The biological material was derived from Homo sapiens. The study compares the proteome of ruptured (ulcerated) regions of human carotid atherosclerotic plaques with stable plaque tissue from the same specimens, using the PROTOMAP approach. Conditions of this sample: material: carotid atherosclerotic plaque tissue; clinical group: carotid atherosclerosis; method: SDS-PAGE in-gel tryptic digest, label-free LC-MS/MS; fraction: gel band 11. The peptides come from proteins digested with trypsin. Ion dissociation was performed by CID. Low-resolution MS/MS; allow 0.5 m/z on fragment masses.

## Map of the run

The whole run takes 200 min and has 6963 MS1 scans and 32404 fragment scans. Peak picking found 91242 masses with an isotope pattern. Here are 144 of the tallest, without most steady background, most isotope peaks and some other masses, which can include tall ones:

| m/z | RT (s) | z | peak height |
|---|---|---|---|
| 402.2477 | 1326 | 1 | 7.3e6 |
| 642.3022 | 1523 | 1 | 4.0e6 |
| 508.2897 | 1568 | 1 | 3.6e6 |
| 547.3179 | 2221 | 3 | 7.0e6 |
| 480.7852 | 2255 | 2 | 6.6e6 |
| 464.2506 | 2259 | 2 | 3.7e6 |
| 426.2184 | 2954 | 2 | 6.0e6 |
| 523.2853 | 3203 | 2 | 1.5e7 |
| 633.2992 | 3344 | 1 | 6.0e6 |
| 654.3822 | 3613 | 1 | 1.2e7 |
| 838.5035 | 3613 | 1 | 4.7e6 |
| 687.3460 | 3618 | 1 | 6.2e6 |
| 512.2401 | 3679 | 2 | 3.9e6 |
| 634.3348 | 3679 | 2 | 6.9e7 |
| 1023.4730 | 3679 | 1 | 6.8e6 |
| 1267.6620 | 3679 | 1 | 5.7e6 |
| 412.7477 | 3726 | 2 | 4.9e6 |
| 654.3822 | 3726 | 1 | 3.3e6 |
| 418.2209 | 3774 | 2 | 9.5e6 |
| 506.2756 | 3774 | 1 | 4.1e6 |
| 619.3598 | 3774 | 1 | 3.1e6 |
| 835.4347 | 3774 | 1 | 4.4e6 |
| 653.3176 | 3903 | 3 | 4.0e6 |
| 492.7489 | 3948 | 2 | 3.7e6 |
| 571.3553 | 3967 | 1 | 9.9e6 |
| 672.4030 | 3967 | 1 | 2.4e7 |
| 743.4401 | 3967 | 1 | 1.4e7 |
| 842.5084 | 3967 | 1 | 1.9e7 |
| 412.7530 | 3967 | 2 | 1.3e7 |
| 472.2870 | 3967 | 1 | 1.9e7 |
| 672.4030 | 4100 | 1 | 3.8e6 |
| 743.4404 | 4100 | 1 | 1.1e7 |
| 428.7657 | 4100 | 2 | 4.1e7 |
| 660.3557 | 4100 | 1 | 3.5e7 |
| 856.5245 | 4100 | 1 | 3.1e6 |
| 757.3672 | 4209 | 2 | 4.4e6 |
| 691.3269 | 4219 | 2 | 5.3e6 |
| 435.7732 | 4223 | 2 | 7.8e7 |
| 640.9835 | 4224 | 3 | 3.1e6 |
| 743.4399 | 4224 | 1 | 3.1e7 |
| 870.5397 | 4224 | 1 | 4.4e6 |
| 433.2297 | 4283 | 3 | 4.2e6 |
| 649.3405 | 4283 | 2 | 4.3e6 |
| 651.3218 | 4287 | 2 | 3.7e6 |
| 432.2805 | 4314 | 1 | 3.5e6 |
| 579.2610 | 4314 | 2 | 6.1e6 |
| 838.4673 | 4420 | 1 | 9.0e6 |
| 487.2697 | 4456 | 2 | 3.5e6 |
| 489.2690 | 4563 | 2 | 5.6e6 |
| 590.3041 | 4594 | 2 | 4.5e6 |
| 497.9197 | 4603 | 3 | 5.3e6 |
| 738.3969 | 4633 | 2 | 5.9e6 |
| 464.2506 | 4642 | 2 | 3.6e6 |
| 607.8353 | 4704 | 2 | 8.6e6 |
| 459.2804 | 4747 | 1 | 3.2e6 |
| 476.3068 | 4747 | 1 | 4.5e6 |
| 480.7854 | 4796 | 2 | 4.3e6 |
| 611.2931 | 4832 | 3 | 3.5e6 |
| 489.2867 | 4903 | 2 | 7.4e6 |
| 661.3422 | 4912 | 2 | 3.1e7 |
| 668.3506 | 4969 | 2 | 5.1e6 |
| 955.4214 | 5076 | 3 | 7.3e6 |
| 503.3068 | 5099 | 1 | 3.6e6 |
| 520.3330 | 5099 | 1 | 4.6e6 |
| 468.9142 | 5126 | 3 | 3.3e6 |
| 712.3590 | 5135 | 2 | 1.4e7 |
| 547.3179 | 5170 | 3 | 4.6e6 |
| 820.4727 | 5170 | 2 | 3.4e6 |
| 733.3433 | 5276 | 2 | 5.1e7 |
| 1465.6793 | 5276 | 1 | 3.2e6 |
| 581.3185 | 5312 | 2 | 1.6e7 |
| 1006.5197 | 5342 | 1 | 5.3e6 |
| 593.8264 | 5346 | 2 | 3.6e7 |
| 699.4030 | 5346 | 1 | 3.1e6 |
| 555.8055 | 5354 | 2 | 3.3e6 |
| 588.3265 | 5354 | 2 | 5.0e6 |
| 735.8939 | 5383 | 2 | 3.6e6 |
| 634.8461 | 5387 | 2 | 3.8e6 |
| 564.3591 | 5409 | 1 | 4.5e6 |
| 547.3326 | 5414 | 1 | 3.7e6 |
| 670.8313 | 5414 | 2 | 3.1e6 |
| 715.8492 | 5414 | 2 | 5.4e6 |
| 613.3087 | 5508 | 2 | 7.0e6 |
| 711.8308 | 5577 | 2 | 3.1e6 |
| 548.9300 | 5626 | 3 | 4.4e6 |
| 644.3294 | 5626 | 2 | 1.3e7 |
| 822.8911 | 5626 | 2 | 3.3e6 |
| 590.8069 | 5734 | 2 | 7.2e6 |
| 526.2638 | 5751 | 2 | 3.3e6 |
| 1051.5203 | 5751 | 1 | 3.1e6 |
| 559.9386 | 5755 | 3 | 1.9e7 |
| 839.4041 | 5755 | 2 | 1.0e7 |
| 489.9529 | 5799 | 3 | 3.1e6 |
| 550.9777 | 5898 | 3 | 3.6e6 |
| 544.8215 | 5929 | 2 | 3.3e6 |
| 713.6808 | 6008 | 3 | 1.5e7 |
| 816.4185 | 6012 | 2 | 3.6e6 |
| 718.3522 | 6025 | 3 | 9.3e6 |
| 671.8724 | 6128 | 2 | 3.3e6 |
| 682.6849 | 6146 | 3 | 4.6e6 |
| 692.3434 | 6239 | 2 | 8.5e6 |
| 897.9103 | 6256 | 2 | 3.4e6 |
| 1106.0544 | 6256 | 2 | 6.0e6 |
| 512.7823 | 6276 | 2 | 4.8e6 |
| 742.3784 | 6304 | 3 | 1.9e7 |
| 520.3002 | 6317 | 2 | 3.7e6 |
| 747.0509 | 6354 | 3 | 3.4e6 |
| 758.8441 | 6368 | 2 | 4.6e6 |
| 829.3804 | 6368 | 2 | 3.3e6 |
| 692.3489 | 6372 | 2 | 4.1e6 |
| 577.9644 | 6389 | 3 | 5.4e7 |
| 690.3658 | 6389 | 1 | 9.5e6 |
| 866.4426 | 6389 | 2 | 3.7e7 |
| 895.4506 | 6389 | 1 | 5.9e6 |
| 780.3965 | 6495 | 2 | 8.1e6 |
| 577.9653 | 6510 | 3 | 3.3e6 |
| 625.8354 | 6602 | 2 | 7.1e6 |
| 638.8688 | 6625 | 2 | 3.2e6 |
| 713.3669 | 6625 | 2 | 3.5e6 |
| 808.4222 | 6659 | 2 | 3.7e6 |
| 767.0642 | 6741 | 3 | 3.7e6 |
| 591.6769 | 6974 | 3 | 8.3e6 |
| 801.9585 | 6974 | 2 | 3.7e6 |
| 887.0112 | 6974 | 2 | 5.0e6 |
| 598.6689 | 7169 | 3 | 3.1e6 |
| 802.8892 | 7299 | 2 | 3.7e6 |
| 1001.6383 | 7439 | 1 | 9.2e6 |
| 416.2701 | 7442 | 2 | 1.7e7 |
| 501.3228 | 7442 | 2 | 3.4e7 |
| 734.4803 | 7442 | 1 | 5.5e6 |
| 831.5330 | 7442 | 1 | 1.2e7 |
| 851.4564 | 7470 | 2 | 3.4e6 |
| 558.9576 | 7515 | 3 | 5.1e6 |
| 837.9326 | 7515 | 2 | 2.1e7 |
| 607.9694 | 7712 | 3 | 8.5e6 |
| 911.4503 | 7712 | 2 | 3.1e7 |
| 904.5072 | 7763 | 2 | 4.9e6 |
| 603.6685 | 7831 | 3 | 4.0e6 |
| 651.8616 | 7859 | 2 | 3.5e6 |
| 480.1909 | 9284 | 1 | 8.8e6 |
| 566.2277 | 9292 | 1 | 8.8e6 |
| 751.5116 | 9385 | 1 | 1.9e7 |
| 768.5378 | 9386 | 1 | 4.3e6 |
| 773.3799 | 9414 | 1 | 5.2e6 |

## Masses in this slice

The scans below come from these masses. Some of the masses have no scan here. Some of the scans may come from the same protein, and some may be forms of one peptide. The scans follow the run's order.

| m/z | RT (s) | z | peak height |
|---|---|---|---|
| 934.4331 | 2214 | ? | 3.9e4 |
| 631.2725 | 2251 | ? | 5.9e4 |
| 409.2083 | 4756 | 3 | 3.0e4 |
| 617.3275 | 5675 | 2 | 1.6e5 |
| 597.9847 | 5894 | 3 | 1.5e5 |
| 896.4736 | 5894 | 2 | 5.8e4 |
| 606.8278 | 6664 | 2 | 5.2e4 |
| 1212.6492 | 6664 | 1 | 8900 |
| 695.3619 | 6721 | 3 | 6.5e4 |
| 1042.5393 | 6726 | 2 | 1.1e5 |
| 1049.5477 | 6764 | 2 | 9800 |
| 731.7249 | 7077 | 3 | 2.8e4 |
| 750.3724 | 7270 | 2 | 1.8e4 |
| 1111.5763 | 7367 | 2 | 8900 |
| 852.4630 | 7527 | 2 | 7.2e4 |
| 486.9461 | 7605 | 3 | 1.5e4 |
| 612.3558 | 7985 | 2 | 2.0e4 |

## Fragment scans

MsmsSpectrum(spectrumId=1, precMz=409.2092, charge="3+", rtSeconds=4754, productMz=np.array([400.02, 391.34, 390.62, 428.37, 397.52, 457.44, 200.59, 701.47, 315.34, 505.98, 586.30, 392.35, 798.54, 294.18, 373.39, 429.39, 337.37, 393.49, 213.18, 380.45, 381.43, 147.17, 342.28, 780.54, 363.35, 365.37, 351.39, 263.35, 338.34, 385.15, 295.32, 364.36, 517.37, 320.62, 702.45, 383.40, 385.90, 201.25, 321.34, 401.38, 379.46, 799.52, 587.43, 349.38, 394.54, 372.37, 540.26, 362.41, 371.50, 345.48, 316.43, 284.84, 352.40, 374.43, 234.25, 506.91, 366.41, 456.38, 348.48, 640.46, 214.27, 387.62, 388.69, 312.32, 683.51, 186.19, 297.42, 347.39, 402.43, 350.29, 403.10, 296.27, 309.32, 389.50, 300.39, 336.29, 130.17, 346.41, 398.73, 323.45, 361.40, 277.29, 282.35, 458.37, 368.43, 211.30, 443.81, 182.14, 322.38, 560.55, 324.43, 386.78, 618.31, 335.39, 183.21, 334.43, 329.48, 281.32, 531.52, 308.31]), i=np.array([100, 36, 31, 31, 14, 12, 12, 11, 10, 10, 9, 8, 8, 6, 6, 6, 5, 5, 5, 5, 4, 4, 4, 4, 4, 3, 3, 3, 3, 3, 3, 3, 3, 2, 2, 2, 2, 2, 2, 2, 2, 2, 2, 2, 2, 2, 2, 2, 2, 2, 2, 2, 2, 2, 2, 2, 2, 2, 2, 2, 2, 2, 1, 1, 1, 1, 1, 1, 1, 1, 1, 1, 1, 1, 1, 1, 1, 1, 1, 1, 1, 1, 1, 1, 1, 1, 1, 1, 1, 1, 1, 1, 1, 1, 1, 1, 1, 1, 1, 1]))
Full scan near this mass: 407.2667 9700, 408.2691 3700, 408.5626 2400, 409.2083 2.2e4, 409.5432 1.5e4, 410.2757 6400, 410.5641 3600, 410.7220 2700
Ranked matches:
1. ISNIPDEYFK (prob. 99%)
Fragment assignments: 400.02: y6 2+, 428.37: b4, 457.44: y3, 701.47: y5, 315.34: b3, 586.30: y4, 798.54: y6, 429.39: b4 iso1, 147.17: y1, 351.39: y5 2+, 263.35: b5 2+, 702.45: y5 iso1, 201.25: b2, 799.52: y6 iso1, 587.43: y4 iso1, 458.37: y3 iso1

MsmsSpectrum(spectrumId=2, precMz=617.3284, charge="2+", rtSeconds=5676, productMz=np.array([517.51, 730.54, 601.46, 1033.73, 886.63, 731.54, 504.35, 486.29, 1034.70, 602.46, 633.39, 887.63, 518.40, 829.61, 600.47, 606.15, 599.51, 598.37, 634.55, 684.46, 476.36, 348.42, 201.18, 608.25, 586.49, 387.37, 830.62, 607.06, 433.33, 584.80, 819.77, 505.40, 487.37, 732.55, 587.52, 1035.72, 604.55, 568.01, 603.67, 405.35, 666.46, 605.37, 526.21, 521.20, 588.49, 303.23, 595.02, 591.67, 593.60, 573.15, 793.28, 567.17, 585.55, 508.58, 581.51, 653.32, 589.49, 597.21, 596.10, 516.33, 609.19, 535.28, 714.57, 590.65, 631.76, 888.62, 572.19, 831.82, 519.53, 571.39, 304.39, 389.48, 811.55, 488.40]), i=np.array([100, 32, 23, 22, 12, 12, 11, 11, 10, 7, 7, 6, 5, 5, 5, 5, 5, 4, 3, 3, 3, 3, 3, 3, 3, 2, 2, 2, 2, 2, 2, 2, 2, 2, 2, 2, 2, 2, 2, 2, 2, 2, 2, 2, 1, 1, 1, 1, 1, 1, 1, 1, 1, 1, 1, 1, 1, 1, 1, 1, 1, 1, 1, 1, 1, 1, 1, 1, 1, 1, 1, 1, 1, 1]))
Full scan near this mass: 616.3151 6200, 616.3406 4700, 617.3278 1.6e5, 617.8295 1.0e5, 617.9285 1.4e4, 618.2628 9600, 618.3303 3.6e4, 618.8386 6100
Ranked matches:
1. TVFGVEPDLTR (prob. 99%)
Fragment assignments: 517.51: y9 2+, 730.54: y6, 601.46: y5, 1033.73: y9, 886.63: y8, 731.54: y6 iso1, 504.35: y4 or b5, 486.29: b5-H2O or y4-H2O, 1034.70: y9 iso1, 602.46: y5 iso1, 633.39: b6, 887.63: y8 iso1, 829.61: y7, 634.55: b6 iso1, 476.36: a5, 348.42: b3, 201.18: b2, 387.37: b4-H2O, 830.62: y7 iso1

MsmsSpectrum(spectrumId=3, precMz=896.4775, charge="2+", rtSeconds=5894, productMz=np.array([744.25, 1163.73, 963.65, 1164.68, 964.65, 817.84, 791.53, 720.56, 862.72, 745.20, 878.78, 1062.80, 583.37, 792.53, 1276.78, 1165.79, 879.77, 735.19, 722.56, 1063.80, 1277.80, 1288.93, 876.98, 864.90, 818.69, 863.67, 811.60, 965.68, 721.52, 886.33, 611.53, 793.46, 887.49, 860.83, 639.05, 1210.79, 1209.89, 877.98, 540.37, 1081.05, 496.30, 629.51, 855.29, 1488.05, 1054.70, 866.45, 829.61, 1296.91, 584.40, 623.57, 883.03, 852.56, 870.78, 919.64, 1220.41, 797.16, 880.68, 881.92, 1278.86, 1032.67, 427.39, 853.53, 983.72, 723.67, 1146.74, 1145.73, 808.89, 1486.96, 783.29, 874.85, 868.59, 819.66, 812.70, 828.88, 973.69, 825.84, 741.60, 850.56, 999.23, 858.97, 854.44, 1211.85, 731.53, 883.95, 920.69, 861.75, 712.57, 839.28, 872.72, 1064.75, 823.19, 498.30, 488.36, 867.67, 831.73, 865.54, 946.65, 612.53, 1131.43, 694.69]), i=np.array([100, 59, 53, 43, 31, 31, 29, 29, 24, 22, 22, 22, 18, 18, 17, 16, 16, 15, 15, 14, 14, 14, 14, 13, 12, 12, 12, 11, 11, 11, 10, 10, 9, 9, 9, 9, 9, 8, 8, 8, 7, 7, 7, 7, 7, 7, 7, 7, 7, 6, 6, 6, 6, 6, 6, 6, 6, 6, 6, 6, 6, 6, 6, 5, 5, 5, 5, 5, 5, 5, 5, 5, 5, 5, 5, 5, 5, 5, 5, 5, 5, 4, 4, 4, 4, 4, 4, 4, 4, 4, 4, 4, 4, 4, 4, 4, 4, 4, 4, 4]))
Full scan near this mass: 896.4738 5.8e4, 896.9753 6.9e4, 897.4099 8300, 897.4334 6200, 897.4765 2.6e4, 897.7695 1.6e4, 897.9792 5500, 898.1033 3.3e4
Ranked matches:
1. ASFPIITVTAAHSGTYR (prob. 99%)
Fragment assignments: 744.25: y14 2+, 1163.73: y11, 963.65: y9, 1164.68: y11 iso1, 964.65: y9 iso1, 817.84: y15 2+, 791.53: y7, 720.56: y6, 1062.80: y10, 583.37: y5, 792.53: y7 iso1, 1276.78: y12, 735.19: y14-H2O 2+, 1063.80: y10 iso1, 1277.80: y12 iso1, 811.60: b8-H2O, 721.52: y6 iso1, 611.53: b6-H2O, 639.05: y12 2+, 1209.89: b12, 496.30: y4, 629.51: b6, 1054.70: b11-H2O, 829.61: b8, 1296.91: b13, 584.40: y5 iso1, 983.72: b10-H2O, 1146.74: y11-NH3, 1145.73: y11-H2O, 1486.96: y14, 812.70: b8-H2O iso1, 973.69: a10, 712.57: b7-H2O, 488.36: a5, 946.65: y9-NH3

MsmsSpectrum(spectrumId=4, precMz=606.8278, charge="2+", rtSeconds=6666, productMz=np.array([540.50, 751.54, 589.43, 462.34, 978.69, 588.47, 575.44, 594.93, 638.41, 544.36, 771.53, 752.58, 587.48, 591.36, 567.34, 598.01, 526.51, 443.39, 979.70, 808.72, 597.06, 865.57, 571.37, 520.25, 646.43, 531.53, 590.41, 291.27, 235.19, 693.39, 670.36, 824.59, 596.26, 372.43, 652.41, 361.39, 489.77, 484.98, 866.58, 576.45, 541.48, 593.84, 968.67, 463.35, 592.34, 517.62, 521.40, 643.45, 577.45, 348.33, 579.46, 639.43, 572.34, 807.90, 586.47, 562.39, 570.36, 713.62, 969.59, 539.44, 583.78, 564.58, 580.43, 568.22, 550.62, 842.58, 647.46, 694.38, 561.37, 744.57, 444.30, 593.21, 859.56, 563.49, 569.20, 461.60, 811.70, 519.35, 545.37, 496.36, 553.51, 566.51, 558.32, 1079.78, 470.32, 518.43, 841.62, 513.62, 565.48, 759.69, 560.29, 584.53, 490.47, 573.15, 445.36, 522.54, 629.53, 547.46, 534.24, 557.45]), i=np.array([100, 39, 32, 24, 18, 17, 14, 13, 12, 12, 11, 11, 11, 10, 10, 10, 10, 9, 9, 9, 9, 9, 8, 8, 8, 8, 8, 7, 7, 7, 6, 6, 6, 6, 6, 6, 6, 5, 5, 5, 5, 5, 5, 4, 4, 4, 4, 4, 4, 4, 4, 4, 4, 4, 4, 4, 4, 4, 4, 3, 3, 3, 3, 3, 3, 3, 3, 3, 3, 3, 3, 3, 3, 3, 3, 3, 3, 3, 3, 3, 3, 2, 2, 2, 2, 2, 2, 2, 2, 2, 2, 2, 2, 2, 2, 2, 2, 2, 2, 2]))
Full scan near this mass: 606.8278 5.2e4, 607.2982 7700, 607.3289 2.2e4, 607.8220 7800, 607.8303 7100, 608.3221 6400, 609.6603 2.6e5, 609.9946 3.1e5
Ranked matches:
1. LLGPDAAINLTD (prob. 99%)
Fragment assignments: 751.54: b8, 462.34: y4, 978.69: b10, 575.44: y5, 638.41: b7, 752.58: b8 iso1, 567.34: b6, 598.01: precursor-H2O 2+, 979.70: b10 iso1, 865.57: b9, 646.43: y6, 235.19: y2, 866.58: b9 iso1, 576.45: y5 iso1, 463.35: y4 iso1, 348.33: y3, 639.43: b7 iso1, 568.22: b6 iso1, 647.46: y6 iso1, 496.36: b5, 558.32: y5-NH3, 1079.78: b11, 557.45: y5-H2O

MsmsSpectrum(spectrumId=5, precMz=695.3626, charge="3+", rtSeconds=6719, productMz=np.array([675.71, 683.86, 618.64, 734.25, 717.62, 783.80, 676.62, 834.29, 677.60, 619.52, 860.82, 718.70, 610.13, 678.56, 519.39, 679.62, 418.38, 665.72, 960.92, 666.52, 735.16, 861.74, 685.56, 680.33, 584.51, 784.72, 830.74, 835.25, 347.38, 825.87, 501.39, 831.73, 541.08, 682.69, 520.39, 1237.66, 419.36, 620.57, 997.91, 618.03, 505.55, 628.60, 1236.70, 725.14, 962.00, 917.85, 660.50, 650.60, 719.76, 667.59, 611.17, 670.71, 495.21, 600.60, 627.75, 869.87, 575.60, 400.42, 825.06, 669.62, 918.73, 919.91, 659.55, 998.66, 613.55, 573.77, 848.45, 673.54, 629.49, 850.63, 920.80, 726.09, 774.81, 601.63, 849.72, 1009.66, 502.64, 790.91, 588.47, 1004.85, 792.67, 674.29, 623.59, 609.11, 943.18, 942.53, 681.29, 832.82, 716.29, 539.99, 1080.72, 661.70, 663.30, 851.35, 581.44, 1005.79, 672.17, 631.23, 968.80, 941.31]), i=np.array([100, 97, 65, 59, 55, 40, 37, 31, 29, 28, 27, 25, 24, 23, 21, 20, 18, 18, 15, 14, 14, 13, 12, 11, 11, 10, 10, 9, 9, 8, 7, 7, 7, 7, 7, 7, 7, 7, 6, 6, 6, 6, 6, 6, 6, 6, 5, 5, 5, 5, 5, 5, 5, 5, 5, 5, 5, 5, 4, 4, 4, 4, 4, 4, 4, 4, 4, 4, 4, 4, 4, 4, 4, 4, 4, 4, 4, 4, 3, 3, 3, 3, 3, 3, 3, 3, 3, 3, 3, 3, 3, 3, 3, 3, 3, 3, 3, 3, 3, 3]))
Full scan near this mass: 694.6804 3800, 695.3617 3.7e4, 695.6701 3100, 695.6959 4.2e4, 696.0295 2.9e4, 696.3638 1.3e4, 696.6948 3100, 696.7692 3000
Ranked matches:
1. TGTLQSNFC(+57.02)ASSLVVTATVK (prob. 99%)
Fragment assignments: 675.71: b13-H2O 2+, 618.64: y6 or y12 2+, 734.25: b14 2+, 717.62: y7, 783.80: b15 2+, 834.29: b16 2+, 860.82: b17-H2O 2+, 718.70: y7 iso1, 519.39: y5, 418.38: y4, 960.92: b19-H2O 2+, 685.56: b7-NH3, 584.51: b11 2+, 830.74: y8, 347.38: y3, 520.39: y5 iso1, 419.36: y4 iso1, 1009.66: b9, 588.47: b6, 1004.85: y10, 1080.72: b10

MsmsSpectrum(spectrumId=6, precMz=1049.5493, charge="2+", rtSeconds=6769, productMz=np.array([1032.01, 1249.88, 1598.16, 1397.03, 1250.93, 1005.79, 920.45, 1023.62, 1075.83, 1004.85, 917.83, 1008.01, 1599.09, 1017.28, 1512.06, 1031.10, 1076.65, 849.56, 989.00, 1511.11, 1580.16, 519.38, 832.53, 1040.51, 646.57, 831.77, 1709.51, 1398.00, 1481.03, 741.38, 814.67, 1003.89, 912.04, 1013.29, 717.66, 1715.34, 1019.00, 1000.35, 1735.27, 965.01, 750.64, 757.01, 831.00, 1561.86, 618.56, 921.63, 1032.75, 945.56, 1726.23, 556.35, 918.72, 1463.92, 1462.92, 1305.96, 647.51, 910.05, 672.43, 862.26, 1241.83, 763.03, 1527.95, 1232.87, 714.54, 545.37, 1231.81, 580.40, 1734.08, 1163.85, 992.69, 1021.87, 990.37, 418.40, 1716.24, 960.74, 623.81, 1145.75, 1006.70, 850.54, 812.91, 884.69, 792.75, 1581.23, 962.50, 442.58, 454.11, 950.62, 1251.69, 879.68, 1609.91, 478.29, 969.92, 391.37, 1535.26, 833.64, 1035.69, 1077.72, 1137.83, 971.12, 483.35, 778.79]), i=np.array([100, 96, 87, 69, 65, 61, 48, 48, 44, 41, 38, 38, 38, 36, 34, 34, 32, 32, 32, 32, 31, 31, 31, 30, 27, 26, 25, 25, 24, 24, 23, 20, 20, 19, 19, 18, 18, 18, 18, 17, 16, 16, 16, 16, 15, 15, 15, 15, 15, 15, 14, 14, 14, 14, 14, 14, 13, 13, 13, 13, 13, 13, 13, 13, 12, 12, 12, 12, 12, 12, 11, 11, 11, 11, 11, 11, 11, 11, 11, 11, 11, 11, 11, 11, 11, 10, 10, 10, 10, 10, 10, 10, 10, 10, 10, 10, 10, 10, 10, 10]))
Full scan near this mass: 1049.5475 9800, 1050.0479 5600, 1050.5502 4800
Compared with scan 5, the neutral mass is about 14.02 Da heavier. Recurring here: that scan's y4, y5, y7, y8 and y10. Moved by the same mass: that scan's b9 to 1023.62.
Ranked matches:
1. TGTLQSNFC(+71.04)ASSLVVTATVK (prob. 90%)
Fragment assignments: 1249.88: y12, 1598.16: y15, 1397.03: y13, 1250.93: y12 iso1, 1005.79: b9-H2O, 920.45: y17 2+, 1023.62: b9, 1075.83: y11, 1004.85: y10, 917.83: y9, 1599.09: y15 iso1, 1512.06: y14 iso1, 1076.65: y11 iso1, 849.56: b8, 1511.11: y14, 1580.16: b15, 519.38: y5, 832.53: b8-NH3, 1040.51: precursor-H2O 2+, 831.77: b8-H2O, 1398.00: y13 iso1, 1481.03: b14, 717.66: y7, 831.00: y8, 618.56: y6, 1726.23: y16, 918.72: y9 iso1, 1463.92: b14-NH3, 1462.92: b14-H2O, 1232.87: y12-NH3, 1734.08: b17-H2O, 1163.85: b11-H2O, 418.40: y4, 850.54: b8 iso1, 1581.23: b15 iso1, 833.64: b8-NH3 iso1, 483.35: b5-H2O

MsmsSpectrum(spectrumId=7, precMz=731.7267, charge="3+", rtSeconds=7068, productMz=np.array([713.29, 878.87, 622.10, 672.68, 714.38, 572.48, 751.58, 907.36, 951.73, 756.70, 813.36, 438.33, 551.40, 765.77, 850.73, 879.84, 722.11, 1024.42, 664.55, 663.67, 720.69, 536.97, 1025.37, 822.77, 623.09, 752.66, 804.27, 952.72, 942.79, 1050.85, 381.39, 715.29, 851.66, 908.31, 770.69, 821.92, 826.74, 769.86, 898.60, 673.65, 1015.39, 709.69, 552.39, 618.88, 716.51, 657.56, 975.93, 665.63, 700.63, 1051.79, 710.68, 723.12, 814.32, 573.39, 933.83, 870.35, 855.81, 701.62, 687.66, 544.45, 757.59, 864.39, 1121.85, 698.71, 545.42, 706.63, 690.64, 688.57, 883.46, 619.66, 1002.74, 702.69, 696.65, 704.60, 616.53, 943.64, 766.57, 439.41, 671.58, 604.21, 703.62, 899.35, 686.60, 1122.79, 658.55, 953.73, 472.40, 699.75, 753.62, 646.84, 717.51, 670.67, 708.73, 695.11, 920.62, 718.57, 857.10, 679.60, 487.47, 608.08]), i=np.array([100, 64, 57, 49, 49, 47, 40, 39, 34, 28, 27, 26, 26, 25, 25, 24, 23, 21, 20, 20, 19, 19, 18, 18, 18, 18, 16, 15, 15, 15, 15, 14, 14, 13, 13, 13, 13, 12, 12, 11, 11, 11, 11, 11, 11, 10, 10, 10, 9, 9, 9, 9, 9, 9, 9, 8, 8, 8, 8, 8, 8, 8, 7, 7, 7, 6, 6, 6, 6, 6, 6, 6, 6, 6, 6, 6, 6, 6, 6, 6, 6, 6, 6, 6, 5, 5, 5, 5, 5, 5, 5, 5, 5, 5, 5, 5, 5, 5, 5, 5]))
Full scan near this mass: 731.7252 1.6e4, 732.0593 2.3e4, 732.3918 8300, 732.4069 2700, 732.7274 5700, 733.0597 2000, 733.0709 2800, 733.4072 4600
Ranked matches:
1. SM(+15.99)VREPGEGLAVTVSLIGAYK (prob. 98%)
Fragment assignments: 878.87: b17 2+, 622.10: b12 2+, 672.68: b13 2+, 572.48: b11 2+, 751.58: y7, 907.36: b18 2+, 951.73: y9, 756.70: b15-H2O 2+, 438.33: y4, 551.40: y5, 765.77: b15 2+, 850.73: y8, 722.11: b14 2+, 1024.42: b20 2+, 664.55: y6, 536.97: b10 2+, 752.66: y7 iso1, 952.72: y9 iso1, 942.79: b19 2+, 1050.85: y10, 381.39: y3, 851.66: y8 iso1, 552.39: y5 iso1, 665.63: y6 iso1, 1051.79: y10 iso1, 1121.85: y11, 439.41: y4 iso1, 1122.79: y11 iso1, 472.40: b4-H2O

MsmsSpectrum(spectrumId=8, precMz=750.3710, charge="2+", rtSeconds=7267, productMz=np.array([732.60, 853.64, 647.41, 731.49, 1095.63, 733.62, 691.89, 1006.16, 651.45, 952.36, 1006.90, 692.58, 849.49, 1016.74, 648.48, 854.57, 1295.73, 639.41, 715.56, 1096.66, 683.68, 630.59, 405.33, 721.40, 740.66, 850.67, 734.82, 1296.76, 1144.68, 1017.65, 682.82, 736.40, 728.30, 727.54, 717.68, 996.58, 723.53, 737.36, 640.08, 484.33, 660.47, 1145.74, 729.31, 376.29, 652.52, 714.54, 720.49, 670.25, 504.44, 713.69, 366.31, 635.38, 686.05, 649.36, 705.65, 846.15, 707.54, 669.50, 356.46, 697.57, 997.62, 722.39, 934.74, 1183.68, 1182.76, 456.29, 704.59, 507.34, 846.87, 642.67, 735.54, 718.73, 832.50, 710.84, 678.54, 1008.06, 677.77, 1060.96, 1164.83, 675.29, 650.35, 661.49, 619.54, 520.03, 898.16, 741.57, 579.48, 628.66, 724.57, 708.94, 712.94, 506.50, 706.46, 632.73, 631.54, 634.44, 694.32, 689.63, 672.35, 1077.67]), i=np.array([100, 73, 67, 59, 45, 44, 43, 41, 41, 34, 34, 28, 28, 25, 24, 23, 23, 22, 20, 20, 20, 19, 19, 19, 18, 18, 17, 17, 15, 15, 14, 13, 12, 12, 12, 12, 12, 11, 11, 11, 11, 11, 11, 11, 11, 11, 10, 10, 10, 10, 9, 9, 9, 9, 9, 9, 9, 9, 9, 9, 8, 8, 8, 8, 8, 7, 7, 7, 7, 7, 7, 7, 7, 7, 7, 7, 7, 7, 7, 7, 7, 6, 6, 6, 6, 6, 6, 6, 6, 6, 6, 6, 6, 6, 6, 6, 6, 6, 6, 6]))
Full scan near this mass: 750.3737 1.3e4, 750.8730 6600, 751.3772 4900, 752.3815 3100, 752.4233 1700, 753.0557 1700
Ranked matches:
1. NIQQYN(+0.98)SFVSLSV (prob. 95%)
Fragment assignments: 853.64: y8, 647.41: b5, 1095.63: b9, 651.45: y6, 849.49: b7, 1016.74: y9, 648.48: b5 iso1, 854.57: y8 iso1, 1295.73: b11, 1096.66: b9 iso1, 405.33: y4, 850.67: b7 iso1, 1296.76: b11 iso1, 1144.68: y10, 1017.65: y9 iso1, 996.58: b8, 484.33: b4, 1145.74: y10 iso1, 652.52: y6 iso1, 720.49: y7-H2O, 504.44: y5, 997.62: b8 iso1, 1182.76: b10, 456.29: a4, 832.50: b7-NH3, 619.54: a5, 1077.67: b9-H2O

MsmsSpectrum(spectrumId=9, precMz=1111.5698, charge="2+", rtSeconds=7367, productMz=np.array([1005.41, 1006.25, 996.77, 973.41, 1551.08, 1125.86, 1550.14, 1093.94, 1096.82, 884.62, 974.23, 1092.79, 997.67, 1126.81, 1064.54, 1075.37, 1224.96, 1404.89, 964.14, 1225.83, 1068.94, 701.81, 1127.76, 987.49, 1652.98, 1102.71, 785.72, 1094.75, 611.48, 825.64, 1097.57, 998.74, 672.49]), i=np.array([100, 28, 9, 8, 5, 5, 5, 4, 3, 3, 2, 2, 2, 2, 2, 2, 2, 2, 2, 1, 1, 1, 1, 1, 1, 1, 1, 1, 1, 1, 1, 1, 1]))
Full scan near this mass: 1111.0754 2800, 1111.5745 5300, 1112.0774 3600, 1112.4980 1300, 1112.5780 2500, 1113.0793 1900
Ranked matches:
1. LVPN(+0.98)M(+15.99)TPEVVGEQVTSYLTK (prob. 40%)
2. LVPNM(+15.99)TPEVVGEQVTSYLTK isolated at M+1 (prob. 20%)
3. LVPNM(+15.99)TPEVVGEQ(+0.98)VTSYLTK (prob. 10%)
Fragment assignments (best match): 1005.41: y18 2+, 996.77: y18-H2O 2+, 1551.08: y14 iso1, 1125.86: y10, 1550.14: y14

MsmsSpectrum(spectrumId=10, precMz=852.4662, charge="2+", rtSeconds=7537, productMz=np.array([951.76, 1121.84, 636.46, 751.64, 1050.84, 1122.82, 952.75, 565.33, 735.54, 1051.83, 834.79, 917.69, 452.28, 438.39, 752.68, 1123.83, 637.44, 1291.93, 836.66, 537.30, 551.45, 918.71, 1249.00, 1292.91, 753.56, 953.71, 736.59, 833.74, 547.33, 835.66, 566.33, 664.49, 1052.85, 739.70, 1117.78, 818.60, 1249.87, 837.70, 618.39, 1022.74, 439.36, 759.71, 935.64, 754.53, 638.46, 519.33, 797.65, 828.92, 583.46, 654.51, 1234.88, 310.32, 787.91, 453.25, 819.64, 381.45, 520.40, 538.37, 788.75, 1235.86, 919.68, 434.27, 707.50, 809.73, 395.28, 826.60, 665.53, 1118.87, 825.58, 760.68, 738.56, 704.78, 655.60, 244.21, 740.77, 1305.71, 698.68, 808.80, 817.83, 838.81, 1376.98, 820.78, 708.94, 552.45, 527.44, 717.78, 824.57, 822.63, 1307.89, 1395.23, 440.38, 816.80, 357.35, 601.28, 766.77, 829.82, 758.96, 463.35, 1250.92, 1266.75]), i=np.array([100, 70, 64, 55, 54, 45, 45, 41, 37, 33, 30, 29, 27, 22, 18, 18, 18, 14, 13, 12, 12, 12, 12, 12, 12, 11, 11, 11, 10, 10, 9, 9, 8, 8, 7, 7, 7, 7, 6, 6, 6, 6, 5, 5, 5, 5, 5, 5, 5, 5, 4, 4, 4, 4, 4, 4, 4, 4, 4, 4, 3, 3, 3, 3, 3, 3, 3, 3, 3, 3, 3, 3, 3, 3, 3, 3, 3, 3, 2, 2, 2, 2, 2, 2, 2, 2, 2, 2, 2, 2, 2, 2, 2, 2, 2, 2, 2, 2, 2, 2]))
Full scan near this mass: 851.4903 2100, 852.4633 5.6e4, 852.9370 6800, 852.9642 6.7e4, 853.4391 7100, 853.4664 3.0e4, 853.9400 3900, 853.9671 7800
Against scan 7, the neutral mass is about 489.24 Da lighter. The peaks in common include scan 7's y3, y4, y5, y6, y7, y9, y10 and y11.
Ranked matches:
1. EPGEGLAVTVSLIGAYK (prob. 99%)
Fragment assignments: 951.76: y9, 1121.84: y11, 636.46: b7-H2O, 751.64: y7, 1050.84: y10, 1122.82: y11 iso1, 952.75: y9 iso1, 565.33: b6-H2O, 735.54: b8-H2O, 1051.83: y10 iso1, 452.28: b5-H2O, 438.39: y4, 752.68: y7 iso1, 637.44: b7-H2O iso1, 1291.93: y13, 836.66: b9-H2O, 551.45: y5, 1292.91: y13 iso1, 753.56: b8, 736.59: b8-H2O iso1, 566.33: b6-H2O iso1, 664.49: y6, 739.70: y15 2+, 837.70: b9-H2O iso1, 1022.74: b11-H2O, 439.36: y4 iso1, 935.64: b10-H2O, 754.53: b8 iso1, 583.46: b6, 654.51: b7, 1234.88: y12, 310.32: y2, 453.25: b5-H2O iso1, 381.45: y3, 1235.86: y12 iso1, 395.28: b4-H2O, 826.60: a9, 665.53: y6 iso1, 1376.98: b15-H2O, 552.45: y5 iso1

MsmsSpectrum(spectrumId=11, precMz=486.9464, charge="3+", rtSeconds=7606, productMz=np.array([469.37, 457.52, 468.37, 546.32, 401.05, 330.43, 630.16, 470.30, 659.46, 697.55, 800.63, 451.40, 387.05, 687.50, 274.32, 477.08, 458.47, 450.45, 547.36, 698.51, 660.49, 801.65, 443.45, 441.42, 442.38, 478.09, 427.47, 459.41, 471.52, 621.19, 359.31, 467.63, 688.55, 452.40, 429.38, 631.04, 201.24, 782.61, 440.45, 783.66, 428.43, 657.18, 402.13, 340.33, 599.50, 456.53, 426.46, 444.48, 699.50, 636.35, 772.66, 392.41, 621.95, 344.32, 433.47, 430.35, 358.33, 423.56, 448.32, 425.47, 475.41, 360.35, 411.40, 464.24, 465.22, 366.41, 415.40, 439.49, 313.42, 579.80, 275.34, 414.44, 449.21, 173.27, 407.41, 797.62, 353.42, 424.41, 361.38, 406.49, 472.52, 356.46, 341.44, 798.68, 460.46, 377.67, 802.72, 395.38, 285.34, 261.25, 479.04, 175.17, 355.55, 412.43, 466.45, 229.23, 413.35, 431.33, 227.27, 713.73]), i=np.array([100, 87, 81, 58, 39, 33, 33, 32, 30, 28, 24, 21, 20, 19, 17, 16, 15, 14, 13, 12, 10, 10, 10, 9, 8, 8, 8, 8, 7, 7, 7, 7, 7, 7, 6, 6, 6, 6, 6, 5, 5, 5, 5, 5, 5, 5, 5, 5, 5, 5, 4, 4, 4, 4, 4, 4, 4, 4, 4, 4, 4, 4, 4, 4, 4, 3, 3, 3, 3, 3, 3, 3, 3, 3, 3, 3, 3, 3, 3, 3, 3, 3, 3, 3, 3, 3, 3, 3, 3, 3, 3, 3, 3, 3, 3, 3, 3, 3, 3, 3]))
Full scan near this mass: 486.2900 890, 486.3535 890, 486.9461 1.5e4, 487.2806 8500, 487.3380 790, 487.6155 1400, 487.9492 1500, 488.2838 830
Ranked matches:
1. QQSDEVLTVIKAK (prob. 45%)
Fragment assignments: 401.05: b7 2+, 330.43: y6 2+, 659.46: y6, 800.63: b7, 451.40: b8 2+, 387.05: y7 2+, 687.50: b6, 660.49: y6 iso1, 801.65: b7 iso1, 441.42: y4-H2O or b4-H2O, 427.47: y8-H2O 2+, 688.55: b6 iso1, 772.66: y7

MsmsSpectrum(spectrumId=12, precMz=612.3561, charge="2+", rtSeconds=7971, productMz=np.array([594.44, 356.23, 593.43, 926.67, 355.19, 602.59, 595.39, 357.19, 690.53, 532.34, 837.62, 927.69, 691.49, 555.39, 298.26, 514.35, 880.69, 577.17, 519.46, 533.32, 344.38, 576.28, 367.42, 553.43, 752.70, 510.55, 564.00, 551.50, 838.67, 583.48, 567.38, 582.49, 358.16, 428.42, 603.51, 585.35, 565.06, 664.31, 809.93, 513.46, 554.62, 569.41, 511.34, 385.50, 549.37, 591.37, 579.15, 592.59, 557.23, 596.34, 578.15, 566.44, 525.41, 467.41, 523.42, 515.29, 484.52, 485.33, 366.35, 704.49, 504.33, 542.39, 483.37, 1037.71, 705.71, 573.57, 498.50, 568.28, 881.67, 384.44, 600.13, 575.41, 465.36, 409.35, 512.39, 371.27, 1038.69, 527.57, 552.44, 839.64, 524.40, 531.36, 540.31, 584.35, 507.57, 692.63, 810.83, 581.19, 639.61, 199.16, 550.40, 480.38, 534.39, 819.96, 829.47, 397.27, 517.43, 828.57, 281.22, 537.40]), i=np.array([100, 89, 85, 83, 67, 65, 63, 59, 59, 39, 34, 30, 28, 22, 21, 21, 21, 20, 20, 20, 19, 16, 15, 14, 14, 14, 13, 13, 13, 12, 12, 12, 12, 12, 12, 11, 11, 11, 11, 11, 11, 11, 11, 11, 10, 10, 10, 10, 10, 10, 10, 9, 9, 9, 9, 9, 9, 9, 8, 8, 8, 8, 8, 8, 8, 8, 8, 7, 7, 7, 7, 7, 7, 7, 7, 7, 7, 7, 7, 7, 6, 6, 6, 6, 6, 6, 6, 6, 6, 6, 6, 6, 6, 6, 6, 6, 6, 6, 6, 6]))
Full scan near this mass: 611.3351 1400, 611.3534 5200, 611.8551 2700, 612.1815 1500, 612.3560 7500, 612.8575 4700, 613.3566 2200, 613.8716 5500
Ranked matches:
1. IPQPPPIAHPR isolated at M+1 (prob. 60%)
Fragment assignments: 593.43: y5, 602.59: precursor-H2O 2+, 690.53: y6, 691.49: y6 iso1, 555.39: y10 2+, 575.41: y5-H2O, 409.35: y3, 480.38: y4

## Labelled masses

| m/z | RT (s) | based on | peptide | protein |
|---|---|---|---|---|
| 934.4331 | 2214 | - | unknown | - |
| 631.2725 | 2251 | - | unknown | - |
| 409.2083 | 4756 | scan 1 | ISNIPDEYFK | LUM |
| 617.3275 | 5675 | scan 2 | TVFGVEPDLTR | CNDP2 |
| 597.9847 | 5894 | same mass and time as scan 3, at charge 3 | ASFPIITVTAAHSGTYR | GP6 |
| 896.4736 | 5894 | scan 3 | ASFPIITVTAAHSGTYR | GP6 |
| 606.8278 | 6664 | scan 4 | LLGPDAAINLTD | DCTN2 |
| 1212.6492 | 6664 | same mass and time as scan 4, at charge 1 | LLGPDAAINLTD | DCTN2 |
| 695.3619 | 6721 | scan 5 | TGTLQSNFC(+57.02)ASSLVVTATVK | PCOLCE |
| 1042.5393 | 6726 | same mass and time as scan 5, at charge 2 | TGTLQSNFC(+57.02)ASSLVVTATVK | PCOLCE |
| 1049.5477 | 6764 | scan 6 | TGTLQSNFC(+71.04)ASSLVVTATVK | PCOLCE |
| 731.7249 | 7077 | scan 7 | SM(+15.99)VREPGEGLAVTVSLIGAYK | PCOLCE |
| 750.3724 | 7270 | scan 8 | NIQQYN(+0.98)SFVSLSV | PRKAR1A |
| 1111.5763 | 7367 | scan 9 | LVPN(+0.98)M(+15.99)TPEVVGEQVTSYLTK (only a guess) | CNDP2, if the peptide is right |
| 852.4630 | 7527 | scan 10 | EPGEGLAVTVSLIGAYK | PCOLCE |
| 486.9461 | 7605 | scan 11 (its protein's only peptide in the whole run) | QQSDEVLTVIKAK (only a guess) | SPON1, if the peptide is right (rests on one peptide) |
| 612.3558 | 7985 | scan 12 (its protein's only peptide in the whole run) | IPQPPPIAHPR isolated at M+1 (uncertain) | RILPL1, if the peptide is right (rests on one peptide) |

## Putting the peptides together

- Scans 5, 6, 7 and 10: 3 peptides of Procollagen C-endopeptidase enhancer 1 (PCOLCE, Q15113). These scans cover residues 325-365 of its 449 residues.